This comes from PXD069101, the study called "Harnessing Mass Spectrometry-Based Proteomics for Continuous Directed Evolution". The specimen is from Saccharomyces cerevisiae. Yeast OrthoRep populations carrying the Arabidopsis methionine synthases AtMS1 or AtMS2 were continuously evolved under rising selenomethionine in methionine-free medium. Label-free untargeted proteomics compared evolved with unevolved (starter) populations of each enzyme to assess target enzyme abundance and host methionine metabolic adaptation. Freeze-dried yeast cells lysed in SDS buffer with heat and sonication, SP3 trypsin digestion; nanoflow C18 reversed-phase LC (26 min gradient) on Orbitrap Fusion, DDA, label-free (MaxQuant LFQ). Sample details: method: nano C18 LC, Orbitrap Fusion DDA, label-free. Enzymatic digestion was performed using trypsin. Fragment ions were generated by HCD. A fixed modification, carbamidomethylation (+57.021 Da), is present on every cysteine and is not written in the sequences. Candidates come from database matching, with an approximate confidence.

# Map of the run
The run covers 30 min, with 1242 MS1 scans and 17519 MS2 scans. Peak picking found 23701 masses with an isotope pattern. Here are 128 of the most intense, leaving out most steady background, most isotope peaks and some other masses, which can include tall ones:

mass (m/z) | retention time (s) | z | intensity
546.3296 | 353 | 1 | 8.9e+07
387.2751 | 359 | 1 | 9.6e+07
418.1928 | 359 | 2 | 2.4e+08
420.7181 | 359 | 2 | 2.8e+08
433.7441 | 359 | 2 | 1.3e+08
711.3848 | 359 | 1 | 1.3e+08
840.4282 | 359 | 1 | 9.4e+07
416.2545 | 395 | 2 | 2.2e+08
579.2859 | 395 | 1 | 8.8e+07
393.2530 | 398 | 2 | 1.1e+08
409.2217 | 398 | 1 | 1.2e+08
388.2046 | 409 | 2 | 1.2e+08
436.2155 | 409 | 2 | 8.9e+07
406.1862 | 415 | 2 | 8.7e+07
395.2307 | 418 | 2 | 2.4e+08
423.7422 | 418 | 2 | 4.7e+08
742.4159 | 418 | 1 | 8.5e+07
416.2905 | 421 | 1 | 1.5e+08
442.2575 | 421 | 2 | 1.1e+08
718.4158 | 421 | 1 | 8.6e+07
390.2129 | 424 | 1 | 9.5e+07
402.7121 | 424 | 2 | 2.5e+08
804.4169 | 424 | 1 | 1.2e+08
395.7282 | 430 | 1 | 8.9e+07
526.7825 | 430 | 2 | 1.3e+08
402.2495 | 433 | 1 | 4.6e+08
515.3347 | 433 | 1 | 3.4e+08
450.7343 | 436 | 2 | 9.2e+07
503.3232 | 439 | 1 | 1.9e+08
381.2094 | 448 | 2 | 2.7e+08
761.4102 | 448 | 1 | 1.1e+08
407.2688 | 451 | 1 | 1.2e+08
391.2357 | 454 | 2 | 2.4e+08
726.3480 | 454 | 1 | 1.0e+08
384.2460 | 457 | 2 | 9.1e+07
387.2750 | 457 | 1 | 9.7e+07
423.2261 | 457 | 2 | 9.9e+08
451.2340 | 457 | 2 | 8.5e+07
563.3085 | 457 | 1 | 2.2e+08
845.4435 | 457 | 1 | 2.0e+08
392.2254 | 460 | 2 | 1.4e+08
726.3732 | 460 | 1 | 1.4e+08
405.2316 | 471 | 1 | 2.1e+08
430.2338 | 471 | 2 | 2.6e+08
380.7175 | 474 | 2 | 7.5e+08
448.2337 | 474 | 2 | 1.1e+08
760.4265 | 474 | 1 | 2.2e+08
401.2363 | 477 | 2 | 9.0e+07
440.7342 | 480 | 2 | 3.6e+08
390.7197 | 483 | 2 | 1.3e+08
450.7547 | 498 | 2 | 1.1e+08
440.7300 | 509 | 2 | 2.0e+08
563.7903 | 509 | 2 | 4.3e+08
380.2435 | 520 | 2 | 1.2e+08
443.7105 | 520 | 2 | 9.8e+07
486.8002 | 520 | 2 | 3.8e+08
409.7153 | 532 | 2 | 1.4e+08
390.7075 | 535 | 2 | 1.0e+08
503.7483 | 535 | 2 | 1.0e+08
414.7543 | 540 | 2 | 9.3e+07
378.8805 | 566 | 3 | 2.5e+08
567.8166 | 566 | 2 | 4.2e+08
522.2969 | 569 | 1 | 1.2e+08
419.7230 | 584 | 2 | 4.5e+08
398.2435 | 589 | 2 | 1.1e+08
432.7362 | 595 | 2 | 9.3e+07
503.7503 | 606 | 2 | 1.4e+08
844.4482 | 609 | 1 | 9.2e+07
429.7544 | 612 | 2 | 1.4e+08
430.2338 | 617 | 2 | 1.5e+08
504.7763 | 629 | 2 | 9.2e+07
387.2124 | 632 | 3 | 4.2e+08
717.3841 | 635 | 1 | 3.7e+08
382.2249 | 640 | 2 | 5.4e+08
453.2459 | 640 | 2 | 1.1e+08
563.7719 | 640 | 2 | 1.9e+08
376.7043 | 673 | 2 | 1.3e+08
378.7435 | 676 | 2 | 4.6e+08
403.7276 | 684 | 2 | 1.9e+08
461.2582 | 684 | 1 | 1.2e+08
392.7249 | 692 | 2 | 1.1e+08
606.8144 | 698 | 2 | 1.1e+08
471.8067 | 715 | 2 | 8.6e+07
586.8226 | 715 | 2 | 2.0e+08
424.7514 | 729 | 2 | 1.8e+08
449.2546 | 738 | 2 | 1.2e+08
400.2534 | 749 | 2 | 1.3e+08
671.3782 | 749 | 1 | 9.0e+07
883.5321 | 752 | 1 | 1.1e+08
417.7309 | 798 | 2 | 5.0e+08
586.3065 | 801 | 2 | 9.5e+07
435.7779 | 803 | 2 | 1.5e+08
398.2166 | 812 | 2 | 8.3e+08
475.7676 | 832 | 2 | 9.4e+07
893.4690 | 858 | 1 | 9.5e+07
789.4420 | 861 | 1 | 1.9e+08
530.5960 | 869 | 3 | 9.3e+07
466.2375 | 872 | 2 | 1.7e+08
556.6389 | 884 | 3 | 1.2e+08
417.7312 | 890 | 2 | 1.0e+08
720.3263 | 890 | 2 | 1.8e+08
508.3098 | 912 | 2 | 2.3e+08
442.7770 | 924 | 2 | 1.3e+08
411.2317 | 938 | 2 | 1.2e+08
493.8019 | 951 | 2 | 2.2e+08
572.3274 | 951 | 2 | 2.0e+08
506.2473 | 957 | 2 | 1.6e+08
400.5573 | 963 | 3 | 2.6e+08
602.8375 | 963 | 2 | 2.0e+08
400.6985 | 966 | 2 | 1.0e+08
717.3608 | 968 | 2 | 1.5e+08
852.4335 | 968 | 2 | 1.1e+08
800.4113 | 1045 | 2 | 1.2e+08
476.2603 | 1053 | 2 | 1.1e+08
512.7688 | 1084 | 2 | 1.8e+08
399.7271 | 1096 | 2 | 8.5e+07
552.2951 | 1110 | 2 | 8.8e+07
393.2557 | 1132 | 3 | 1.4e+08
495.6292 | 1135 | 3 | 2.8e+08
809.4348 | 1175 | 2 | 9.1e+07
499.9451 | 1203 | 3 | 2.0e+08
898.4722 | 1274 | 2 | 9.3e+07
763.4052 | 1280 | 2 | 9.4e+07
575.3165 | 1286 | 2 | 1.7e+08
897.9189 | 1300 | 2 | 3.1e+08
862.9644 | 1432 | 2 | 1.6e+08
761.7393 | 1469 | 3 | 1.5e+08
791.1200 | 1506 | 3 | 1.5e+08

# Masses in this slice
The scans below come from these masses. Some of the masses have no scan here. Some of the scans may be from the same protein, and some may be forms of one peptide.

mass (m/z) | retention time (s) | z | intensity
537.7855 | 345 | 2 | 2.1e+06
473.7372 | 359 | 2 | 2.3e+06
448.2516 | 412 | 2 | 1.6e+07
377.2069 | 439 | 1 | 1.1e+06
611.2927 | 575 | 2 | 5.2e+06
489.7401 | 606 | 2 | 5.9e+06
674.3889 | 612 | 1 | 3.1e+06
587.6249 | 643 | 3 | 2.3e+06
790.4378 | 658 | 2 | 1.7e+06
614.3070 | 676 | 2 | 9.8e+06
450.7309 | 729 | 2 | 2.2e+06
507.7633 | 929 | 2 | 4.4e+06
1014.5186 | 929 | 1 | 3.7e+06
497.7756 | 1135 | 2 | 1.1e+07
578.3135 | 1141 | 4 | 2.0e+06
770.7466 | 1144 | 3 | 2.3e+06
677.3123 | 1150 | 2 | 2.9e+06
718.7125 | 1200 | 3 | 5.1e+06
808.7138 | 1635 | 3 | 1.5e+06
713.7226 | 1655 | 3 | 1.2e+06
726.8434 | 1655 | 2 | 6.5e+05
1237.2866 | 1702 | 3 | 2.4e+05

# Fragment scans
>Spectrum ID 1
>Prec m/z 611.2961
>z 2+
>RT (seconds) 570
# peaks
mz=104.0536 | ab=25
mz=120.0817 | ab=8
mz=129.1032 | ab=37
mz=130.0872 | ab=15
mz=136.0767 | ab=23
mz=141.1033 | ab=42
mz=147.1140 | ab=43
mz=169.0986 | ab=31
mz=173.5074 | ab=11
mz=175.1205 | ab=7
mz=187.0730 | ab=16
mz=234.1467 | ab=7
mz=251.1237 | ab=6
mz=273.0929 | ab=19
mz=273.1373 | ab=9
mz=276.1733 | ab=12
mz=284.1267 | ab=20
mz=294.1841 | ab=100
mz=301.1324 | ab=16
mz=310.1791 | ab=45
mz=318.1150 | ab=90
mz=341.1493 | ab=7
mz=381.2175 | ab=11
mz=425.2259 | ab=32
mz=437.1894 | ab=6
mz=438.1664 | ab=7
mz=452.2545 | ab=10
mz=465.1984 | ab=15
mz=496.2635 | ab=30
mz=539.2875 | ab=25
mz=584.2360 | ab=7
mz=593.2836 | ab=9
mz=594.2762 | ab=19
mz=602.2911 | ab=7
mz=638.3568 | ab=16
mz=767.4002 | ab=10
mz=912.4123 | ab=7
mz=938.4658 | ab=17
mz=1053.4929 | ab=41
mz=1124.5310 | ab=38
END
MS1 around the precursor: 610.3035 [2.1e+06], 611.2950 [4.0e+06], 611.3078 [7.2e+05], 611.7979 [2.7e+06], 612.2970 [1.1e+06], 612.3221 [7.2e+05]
Interpretation: no peptide assigned

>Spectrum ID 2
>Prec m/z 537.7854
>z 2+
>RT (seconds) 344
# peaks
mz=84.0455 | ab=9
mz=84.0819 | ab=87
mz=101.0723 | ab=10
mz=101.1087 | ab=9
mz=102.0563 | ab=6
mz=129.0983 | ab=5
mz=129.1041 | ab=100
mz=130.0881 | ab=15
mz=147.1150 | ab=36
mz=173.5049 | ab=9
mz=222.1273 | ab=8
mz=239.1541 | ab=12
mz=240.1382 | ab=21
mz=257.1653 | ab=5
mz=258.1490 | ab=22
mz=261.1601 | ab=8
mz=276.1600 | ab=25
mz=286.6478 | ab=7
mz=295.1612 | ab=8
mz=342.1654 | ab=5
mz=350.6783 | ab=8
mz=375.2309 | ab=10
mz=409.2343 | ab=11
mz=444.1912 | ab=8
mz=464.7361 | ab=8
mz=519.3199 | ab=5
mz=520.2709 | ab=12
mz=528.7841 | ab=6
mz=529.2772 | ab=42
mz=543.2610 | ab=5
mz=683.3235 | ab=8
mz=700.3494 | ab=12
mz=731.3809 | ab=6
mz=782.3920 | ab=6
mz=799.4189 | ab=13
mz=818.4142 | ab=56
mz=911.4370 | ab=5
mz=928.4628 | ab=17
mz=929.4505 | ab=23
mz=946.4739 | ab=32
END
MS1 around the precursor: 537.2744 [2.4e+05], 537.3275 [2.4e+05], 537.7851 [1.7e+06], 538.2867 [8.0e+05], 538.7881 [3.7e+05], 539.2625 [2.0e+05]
Interpretation: KQSNNQVEK, probability 99%
Peaks accounted for:
147.1150,y1
276.1600,y2
375.2309,y3
731.3809,y6
818.4142,y7
946.4739,y8
257.1653,b2
286.6478,b5++
700.3494,b6
350.6783,b6++
799.4189,b7
928.4628,b8
464.7361,b8++
129.1041,y1-H2O
130.0881,y1-NH3
258.1490,y2-H2O
929.4505,y8-NH3
239.1541,b2-H2O
240.1382,b2-NH3
683.3235,b6-NH3
342.1654,b6-NH3++
782.3920,b7-NH3
911.4370,b8-NH3
101.1087,a1
528.7841,precursor-H2O++
529.2772,precursor-NH3++
444.1912,int QSNN
84.0455,imm(E-H2O)
84.0819,imm(K-NH3)
101.0723,imm(Q)
102.0563,imm(E)

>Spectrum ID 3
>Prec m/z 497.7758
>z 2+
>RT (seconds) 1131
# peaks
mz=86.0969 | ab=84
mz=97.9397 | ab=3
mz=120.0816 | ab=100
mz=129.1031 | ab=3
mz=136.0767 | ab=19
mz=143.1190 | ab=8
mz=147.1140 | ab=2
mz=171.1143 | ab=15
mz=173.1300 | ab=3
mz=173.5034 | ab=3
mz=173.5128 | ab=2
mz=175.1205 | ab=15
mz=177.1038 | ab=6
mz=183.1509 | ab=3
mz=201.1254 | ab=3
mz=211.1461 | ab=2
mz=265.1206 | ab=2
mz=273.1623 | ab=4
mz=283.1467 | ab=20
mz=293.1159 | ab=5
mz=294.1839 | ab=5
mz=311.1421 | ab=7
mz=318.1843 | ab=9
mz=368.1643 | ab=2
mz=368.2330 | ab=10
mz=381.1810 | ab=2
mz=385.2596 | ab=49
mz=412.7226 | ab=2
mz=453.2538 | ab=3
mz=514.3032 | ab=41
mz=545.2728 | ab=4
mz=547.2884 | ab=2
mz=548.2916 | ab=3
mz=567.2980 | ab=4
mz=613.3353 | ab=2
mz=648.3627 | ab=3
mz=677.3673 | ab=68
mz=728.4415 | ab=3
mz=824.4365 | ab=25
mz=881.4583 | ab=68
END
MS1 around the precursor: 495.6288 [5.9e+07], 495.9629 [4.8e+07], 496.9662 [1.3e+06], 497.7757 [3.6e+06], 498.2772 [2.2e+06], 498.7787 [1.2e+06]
Interpretation: LGFYEPIR, probability 99%
Peaks accounted for:
175.1205,y1
385.2596,y3
514.3032,y4
677.3673,y5
824.4365,y6
412.7226,y6++
881.4583,y7
171.1143,b2
318.1843,b3
368.2330,y3-NH3
143.1190,a2
183.1509,int PI-CO
211.1461,int PI
265.1206,int YE-CO
283.1467,int FY-CO
293.1159,int YE
311.1421,int FY
368.1643,int GFY
86.0969,imm(L/I)
120.0816,imm(F)
136.0767,imm(Y)

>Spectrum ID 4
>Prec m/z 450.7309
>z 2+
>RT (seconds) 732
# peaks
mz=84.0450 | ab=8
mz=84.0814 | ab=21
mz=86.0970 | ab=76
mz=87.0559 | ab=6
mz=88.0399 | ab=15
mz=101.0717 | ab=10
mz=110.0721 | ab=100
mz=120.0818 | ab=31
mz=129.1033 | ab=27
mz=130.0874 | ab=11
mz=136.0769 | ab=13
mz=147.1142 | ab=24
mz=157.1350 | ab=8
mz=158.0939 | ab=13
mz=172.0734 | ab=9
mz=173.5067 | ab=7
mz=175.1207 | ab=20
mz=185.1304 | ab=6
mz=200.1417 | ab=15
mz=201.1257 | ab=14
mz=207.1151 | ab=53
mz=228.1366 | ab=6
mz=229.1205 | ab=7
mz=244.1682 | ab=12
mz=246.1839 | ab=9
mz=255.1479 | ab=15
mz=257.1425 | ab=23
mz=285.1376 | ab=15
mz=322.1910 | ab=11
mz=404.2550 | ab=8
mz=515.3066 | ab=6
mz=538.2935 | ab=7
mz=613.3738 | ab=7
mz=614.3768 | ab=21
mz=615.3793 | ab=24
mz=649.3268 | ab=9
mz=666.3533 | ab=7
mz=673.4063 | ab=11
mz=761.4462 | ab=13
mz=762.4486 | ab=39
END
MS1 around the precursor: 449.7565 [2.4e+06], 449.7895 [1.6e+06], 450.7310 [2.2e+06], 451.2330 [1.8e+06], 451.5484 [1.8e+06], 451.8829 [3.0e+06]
Interpretation: SFQYEVK, probability 98%
Peaks accounted for:
147.1142,y1
246.1839,y2
538.2935,y4
666.3533,y5
129.1033,y1-H2O
130.0874,y1-NH3
649.3268,y5-NH3
207.1151,a2
84.0450,imm(E-H2O)
84.0814,imm(K-NH3)
101.0717,imm(Q)
120.0818,imm(F)
136.0769,imm(Y)

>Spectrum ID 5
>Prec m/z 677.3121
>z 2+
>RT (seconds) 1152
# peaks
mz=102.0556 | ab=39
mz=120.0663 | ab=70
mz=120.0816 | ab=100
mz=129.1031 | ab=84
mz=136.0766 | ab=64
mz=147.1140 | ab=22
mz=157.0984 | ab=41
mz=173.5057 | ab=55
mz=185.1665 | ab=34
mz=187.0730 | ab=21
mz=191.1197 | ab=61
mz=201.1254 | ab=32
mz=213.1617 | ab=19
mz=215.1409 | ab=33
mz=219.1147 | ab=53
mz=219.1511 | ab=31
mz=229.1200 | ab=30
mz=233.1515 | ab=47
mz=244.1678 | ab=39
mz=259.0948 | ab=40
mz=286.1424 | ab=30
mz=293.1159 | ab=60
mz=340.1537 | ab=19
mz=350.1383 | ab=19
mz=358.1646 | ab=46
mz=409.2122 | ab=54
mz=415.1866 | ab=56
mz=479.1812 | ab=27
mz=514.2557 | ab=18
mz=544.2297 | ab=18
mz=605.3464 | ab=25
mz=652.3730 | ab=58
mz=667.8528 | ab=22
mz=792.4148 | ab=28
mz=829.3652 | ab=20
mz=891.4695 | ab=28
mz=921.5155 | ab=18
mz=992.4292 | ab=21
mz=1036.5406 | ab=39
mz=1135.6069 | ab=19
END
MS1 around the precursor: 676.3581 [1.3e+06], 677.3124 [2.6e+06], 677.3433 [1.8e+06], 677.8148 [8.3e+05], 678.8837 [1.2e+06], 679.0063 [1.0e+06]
Interpretation: GVEEVEGEYELT, probability 99%
Peaks accounted for:
120.0663,y1
233.1515,y2
157.0984,b2
286.1424,b3
415.1866,b4
514.2557,b5
829.3652,b8
992.4292,b9
102.0556,y1-H2O
215.1409,y2-H2O
129.1031,a2
340.1537,int VEE-H2O
350.1383,int GEY
358.1646,int VEE
479.1812,int EGEY
136.0766,imm(Y)

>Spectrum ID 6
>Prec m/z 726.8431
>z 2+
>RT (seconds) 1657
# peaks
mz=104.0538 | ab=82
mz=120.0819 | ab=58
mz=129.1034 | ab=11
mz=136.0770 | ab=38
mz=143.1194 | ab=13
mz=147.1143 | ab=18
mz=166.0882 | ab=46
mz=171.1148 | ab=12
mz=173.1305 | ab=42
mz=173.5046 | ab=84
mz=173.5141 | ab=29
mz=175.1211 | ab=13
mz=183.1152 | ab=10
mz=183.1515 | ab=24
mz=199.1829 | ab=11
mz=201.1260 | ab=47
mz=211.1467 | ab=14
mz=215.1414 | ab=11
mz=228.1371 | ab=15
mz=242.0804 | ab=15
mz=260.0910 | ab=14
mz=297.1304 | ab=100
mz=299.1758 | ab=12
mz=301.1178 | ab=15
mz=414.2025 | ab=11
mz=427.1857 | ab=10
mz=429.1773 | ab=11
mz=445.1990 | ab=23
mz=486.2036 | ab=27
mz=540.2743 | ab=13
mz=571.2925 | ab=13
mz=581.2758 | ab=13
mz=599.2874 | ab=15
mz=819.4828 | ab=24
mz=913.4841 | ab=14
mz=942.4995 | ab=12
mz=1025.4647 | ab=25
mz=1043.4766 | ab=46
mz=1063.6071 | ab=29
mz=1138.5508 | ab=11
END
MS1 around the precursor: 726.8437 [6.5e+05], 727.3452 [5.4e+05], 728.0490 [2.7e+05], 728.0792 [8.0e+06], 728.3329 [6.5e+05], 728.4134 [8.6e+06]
Interpretation: SLEDLGAGDQGIMF, probability 90%
Peaks accounted for:
166.0882,y1
297.1304,y2
201.1260,b2
445.1990,b4
1043.4766,b11
183.1152,b2-H2O
427.1857,b4-H2O
540.2743,b5-H2O
1025.4647,b11-H2O
1138.5508,b12-H2O
173.1305,a2
143.1194,int LG-CO
171.1148,int LG
299.1758,int QGI
301.1178,int GDQ
414.2025,int DQGI
104.0538,imm(M)
120.0819,imm(F)

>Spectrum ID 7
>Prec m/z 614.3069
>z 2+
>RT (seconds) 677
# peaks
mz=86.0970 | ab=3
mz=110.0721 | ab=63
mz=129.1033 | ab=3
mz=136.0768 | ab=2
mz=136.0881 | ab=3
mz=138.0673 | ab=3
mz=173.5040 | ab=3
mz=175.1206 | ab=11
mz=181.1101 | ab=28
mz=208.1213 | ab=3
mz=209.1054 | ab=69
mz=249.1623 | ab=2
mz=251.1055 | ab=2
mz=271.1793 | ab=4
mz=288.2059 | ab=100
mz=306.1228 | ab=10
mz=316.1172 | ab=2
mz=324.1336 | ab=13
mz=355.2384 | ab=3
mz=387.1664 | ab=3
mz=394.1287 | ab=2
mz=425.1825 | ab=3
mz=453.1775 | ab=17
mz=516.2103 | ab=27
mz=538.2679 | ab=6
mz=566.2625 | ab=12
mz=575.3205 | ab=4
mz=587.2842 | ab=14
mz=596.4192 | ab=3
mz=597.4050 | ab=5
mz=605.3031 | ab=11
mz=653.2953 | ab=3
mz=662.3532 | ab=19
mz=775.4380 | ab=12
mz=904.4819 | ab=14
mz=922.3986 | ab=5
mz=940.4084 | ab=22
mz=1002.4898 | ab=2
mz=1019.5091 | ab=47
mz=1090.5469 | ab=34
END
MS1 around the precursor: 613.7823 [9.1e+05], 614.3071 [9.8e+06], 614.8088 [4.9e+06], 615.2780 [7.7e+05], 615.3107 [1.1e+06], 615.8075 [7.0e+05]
Interpretation: HADEISTADLR, probability 99%
Peaks accounted for:
175.1206,y1
288.2059,y2
575.3205,y5
662.3532,y6
775.4380,y7
904.4819,y8
1019.5091,y9
1090.5469,y10
209.1054,b2
324.1336,b3
453.1775,b4
566.2625,b5
653.2953,b6
940.4084,b9
271.1793,y2-NH3
1002.4898,y9-NH3
306.1228,b3-H2O
922.3986,b9-H2O
181.1101,a2
425.1825,a4
538.2679,a5
605.3031,precursor-H2O++
316.1172,int ADE
86.0970,imm(L/I)
110.0721,imm(H)

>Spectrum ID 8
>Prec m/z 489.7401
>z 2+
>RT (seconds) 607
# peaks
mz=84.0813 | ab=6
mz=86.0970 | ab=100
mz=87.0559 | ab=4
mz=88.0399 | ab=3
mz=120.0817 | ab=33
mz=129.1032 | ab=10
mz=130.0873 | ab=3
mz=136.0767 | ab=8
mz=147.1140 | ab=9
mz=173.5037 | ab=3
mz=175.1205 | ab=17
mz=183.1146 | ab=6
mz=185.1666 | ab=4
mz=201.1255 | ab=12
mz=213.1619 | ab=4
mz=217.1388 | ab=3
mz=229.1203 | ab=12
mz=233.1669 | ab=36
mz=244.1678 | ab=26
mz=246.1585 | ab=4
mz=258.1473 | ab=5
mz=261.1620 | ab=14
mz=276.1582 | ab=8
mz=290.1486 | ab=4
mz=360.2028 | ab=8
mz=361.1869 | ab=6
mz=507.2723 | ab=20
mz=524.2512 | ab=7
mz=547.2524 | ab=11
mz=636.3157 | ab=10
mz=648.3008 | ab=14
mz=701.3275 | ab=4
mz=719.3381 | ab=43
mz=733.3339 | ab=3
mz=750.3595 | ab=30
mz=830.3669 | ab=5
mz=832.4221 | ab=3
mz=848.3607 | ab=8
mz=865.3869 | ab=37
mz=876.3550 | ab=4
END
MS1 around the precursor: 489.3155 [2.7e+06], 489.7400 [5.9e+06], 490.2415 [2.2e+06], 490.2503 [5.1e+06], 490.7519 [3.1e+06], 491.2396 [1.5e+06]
Interpretation: IDNEFNAR, probability 99%
Peaks accounted for:
175.1205,y1
246.1585,y2
360.2028,y3
507.2723,y4
636.3157,y5
750.3595,y6
865.3869,y7
229.1203,b2
733.3339,y6-NH3
848.3607,y7-NH3
201.1255,a2
86.0970,imm(L/I)
87.0559,imm(N)
88.0399,imm(D)
120.0817,imm(F)

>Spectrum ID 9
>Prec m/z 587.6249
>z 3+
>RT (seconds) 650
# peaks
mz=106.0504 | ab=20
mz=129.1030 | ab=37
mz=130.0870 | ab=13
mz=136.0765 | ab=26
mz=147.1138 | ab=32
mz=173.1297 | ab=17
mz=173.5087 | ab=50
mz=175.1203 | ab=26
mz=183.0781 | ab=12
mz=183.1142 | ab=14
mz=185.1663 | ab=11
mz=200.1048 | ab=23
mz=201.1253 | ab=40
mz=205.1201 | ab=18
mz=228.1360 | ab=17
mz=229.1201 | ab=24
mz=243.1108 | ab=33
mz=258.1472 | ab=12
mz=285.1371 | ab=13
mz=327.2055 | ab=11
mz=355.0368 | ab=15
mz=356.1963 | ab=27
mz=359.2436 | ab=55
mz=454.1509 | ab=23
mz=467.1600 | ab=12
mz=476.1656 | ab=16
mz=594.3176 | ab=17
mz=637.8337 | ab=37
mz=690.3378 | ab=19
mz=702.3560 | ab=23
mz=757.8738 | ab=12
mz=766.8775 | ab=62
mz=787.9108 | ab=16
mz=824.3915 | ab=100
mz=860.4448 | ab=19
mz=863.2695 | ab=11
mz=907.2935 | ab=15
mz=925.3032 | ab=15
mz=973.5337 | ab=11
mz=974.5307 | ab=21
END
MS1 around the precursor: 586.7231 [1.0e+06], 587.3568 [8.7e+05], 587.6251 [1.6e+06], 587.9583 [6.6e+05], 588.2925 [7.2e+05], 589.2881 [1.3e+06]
Interpretation: IDEESPRPGQQTFEK, probability 90%
Peaks accounted for:
147.1138,y1
594.3176,y10++
637.8337,y11++
702.3560,y12++
766.8775,y13++
824.3915,y14++
229.1201,b2
129.1030,y1-H2O
130.0870,y1-NH3
258.1472,y2-H2O
757.8738,y13-H2O++
201.1253,a2

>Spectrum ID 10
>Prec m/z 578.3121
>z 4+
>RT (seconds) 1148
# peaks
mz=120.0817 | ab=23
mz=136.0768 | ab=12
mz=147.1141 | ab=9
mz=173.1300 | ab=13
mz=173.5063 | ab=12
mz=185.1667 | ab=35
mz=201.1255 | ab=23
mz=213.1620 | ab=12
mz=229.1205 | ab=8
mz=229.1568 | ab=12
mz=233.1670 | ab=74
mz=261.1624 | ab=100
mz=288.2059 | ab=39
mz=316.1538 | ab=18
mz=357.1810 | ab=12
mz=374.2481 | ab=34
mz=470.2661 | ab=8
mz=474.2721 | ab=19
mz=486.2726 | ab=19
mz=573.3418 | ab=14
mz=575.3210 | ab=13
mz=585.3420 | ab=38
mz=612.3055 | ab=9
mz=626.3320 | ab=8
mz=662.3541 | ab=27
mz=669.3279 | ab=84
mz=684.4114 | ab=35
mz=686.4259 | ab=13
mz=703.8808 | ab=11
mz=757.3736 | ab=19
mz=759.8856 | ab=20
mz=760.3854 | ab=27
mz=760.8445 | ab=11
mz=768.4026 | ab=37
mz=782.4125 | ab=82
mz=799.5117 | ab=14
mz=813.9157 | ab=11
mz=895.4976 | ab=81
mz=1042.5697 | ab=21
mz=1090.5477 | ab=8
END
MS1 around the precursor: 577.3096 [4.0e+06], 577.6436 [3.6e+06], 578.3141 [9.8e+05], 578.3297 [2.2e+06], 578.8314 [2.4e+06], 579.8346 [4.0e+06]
Against scan 7, the neutral mass is about 1082.62 Da heavier. Recurring here: scan 7's y2, y5, y6 and y10.
Interpretation: RIDTVVISAQHADEISTADLR, probability 99%
Peaks accounted for:
288.2059,y2
474.2721,y4
575.3210,y5
662.3541,y6
1090.5477,y10
757.3736,y14++
813.9157,y15++
486.2726,b4
585.3420,b5
684.4114,b6
703.8808,b13++
768.4026,b14++
669.3279,y12-H2O++
759.8856,b14-NH3++
316.1538,int DTV
760.3854,b14-NH3++ isotope

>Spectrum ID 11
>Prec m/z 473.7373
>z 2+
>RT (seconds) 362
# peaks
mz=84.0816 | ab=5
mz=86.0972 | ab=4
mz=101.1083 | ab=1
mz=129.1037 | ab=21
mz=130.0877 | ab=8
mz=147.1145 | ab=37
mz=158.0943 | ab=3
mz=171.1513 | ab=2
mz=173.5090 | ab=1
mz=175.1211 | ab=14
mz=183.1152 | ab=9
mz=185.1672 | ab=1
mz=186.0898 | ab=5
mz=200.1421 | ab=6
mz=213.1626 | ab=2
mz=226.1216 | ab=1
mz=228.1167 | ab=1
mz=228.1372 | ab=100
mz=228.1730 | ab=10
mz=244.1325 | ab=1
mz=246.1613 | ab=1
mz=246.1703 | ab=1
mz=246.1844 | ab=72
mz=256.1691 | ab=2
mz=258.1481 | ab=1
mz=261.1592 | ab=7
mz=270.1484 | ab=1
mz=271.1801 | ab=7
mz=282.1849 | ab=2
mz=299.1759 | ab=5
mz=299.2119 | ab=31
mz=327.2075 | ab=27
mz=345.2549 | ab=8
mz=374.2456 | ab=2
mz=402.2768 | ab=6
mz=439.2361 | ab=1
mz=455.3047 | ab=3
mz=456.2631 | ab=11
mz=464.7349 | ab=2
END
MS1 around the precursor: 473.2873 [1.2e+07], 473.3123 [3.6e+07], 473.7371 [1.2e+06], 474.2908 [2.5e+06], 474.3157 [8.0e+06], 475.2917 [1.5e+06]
Interpretation: QSNNQVEK, probability 60%
Peaks accounted for:
147.1145,y1
129.1037,y1-H2O
130.0877,y1-NH3
258.1481,y2-H2O
464.7349,precursor-H2O++
84.0816,imm(K-NH3)
101.1083,imm(K)

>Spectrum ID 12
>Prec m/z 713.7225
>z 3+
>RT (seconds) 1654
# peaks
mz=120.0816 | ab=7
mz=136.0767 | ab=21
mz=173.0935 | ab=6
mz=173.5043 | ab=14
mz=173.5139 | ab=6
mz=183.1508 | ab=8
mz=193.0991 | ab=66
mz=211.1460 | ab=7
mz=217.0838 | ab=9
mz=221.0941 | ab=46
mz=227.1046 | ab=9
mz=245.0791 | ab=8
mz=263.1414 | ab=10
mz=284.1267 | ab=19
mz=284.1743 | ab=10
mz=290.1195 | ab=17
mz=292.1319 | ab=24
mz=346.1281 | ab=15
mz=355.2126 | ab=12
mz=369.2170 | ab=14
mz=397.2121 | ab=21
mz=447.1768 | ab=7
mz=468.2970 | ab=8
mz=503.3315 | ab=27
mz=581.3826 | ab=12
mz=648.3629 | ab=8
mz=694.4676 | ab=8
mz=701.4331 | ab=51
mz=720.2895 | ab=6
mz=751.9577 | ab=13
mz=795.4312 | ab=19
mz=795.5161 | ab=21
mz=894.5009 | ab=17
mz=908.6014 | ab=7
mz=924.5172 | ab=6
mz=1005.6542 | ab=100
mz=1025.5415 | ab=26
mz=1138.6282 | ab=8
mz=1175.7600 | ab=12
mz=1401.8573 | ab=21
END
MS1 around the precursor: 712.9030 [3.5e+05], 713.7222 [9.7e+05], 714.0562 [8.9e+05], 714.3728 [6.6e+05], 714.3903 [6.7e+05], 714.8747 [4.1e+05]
Interpretation: GYATDETPEGLPLTILLAHK, probability 99%
Peaks accounted for:
284.1743,y2
355.2126,y3
468.2970,y4
581.3826,y5
694.4676,y6
795.5161,y7
908.6014,y8
1005.6542,y9
503.3315,y9++
1175.7600,y11
1401.8573,y13
701.4331,y13++
751.9577,y14++
924.5172,y17++
221.0941,b2
292.1319,b3
720.2895,b7-H2O
193.0991,a2
173.0935,int AT
183.1508,int LP-CO
211.1460,int LP
217.0838,int TD
227.1046,int PE
245.0791,int DE
284.1267,int PEG
346.1281,int TDE
397.2121,int PEGL
447.1768,int TDET
136.0767,imm(Y)

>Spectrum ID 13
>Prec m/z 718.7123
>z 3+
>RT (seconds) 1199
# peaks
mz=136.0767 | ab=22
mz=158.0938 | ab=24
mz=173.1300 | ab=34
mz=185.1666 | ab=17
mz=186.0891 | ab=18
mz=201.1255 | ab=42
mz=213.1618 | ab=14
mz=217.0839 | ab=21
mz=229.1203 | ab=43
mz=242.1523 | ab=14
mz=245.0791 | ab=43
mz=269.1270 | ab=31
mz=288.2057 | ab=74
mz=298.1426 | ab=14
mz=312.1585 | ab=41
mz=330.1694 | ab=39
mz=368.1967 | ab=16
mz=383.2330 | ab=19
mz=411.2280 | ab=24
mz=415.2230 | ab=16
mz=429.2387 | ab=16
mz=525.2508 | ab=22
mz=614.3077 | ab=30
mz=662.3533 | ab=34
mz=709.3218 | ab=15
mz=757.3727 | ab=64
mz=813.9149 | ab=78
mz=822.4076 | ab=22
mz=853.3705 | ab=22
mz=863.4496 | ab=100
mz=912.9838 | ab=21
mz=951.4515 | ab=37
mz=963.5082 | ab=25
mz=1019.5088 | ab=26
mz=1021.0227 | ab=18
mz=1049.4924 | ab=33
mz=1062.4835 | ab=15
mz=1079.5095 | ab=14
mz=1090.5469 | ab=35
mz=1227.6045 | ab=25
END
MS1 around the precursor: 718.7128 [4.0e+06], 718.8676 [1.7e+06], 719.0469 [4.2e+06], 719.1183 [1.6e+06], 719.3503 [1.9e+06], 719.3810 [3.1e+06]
Against scan 10, this peptide measures about 156.10 Da lighter. The peaks in common include that scan's y2, y6, y10, y14++ and y15++. Moved by the same mass: scan 10's b4 to 330.1694 (b3 here), b5 to 429.2387 (b4 here).
Interpretation: IDTVVISAQHADEISTADLR, probability 99%
Peaks accounted for:
288.2057,y2
662.3533,y6
1019.5088,y9
1090.5469,y10
1227.6045,y11
614.3077,y11++
757.3727,y14++
813.9149,y15++
863.4496,y16++
912.9838,y17++
963.5082,y18++
1021.0227,y19++
229.1203,b2
330.1694,b3
429.2387,b4
158.0938,y1-NH3
312.1585,b3-H2O
411.2280,b4-H2O
201.1255,a2
185.1666,int VI-CO
213.1618,int VI
217.0839,int DT
245.0791,int DE
415.2230,int DTVV

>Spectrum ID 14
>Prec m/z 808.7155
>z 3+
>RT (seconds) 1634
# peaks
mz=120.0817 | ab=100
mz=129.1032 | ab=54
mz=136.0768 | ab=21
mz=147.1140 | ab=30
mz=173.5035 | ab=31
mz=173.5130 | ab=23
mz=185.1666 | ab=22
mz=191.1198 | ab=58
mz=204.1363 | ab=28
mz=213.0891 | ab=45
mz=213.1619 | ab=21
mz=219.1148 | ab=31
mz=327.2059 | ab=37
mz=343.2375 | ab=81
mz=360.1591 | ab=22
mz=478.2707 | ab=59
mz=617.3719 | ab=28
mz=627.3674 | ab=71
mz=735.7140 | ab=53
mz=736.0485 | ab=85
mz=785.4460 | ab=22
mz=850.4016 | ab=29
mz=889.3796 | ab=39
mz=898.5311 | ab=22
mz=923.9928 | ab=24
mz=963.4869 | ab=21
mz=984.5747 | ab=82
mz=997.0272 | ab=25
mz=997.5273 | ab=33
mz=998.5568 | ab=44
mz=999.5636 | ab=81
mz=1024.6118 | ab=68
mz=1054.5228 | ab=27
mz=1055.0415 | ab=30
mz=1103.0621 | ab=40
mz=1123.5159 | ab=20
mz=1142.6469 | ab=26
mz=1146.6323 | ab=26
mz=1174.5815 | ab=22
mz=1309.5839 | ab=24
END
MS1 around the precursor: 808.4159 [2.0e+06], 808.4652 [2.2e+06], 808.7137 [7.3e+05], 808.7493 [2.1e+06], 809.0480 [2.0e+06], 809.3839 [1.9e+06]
Interpretation: ICDQVSDAILDACLEQDPFSK, probability 90%
Peaks accounted for:
147.1140,y1
478.2707,y4
850.4016,y7
963.4869,y8
1123.5159,y9
1309.5839,y11
889.3796,b8
129.1032,y1-H2O
360.1591,int DPF
120.0817,imm(F)

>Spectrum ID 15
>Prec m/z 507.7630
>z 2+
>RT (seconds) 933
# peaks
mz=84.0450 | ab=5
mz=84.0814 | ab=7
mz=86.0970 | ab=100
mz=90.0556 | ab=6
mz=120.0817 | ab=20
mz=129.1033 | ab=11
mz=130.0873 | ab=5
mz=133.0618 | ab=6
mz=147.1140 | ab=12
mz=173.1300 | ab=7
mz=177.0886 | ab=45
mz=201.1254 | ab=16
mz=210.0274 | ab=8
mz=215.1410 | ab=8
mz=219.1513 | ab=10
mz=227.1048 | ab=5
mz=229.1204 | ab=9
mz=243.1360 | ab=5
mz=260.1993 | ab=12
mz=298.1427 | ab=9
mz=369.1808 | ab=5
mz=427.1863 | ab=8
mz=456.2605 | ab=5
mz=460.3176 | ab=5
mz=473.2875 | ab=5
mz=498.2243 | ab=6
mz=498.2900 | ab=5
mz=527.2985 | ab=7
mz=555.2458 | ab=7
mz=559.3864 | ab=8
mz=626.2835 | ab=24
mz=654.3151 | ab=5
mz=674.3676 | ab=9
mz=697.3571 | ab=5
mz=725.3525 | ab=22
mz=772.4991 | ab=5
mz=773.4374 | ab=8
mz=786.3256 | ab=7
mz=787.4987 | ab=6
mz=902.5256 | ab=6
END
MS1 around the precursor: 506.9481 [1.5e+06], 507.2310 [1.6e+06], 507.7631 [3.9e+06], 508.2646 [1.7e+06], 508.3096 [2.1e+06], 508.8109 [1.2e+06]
Interpretation: APEAEQVLSA, probability 99%
Peaks accounted for:
90.0556,y1
177.0886,y2
298.1427,b3
369.1808,b4
498.2243,b5
626.2835,b6
725.3525,b7
697.3571,a7
173.1300,int LS-CO
201.1254,int LS
227.1048,int PE
427.1863,int PEAE
555.2458,int PEAEQ
654.3151,int PEAEQV
84.0450,imm(E-H2O)
86.0970,imm(L/I)

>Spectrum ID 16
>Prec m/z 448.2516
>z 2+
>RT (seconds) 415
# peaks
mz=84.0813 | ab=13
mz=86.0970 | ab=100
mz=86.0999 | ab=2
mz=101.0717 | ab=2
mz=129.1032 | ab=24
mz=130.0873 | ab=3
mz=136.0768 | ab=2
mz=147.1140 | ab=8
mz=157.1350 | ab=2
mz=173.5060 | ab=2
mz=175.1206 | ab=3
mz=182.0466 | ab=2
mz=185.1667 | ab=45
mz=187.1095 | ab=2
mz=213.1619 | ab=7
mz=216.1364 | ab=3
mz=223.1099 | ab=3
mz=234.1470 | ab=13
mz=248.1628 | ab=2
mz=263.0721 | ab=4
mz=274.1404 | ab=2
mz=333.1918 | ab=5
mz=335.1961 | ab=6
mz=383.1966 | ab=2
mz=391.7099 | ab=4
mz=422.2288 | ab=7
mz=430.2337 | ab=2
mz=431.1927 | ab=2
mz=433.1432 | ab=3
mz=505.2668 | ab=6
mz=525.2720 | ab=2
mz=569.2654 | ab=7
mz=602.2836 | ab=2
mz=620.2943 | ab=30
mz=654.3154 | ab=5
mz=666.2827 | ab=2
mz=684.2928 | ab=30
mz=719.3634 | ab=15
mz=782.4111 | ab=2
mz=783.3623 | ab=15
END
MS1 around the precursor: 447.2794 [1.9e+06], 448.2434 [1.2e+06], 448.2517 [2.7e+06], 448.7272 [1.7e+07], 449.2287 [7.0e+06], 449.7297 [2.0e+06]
Interpretation: LKEYQSK, probability 99%
Peaks accounted for:
147.1140,y1
234.1470,y2
525.2720,y4
654.3154,y5
782.4111,y6
391.7099,y6++
129.1032,y1-H2O
130.0873,y1-NH3
216.1364,y2-H2O
383.1966,y6-NH3++
84.0813,imm(K-NH3)
86.0970,imm(L/I)
101.0717,imm(Q)
136.0768,imm(Y)

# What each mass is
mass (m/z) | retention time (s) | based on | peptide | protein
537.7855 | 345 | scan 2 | KQSNNQVEK | SSS1
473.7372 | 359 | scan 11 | QSNNQVEK (uncertain) | SSS1, if the peptide is right
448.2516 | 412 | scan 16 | LKEYQSK | RPL13B (or a close relative)
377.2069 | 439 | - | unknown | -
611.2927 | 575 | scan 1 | unknown | -
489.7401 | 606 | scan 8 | IDNEFNAR | KAP95
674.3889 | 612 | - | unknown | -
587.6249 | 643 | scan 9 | IDEESPRPGQQTFEK | HXK2
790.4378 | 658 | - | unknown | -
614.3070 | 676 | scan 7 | HADEISTADLR | SAM2
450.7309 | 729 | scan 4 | SFQYEVK | NEW1
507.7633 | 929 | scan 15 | APEAEQVLSA | RPL13B (or a close relative)
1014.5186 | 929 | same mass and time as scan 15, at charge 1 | APEAEQVLSA | RPL13B (or a close relative)
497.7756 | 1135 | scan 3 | LGFYEPIR | OAC1
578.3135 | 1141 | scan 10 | RIDTVVISAQHADEISTADLR | SAM2
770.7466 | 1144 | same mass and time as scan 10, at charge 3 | RIDTVVISAQHADEISTADLR | SAM2
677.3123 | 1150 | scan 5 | GVEEVEGEYELT | RPL5
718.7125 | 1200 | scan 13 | IDTVVISAQHADEISTADLR | SAM2
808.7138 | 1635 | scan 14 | ICDQVSDAILDACLEQDPFSK | SAM2
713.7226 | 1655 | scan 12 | GYATDETPEGLPLTILLAHK | SAM2 (or a close relative)
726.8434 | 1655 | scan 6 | SLEDLGAGDQGIMF | SAM2
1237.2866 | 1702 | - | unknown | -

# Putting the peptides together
- Scans 6, 7, 10, 12, 13 and 14: 6 peptides of S-adenosylmethionine synthase 2 (SAM2, P19358). These scans cover residues 22-42, 115-148 and 188-208 of its 384 residues. 1 of the peptides could also come from a close relative.
- Scans 15 and 16: 2 peptides of Large ribosomal subunit protein eL13B (RPL13B, P40212). These scans cover residues 116-122 and 132-141 of its 199 residues. Each could also come from a close relative.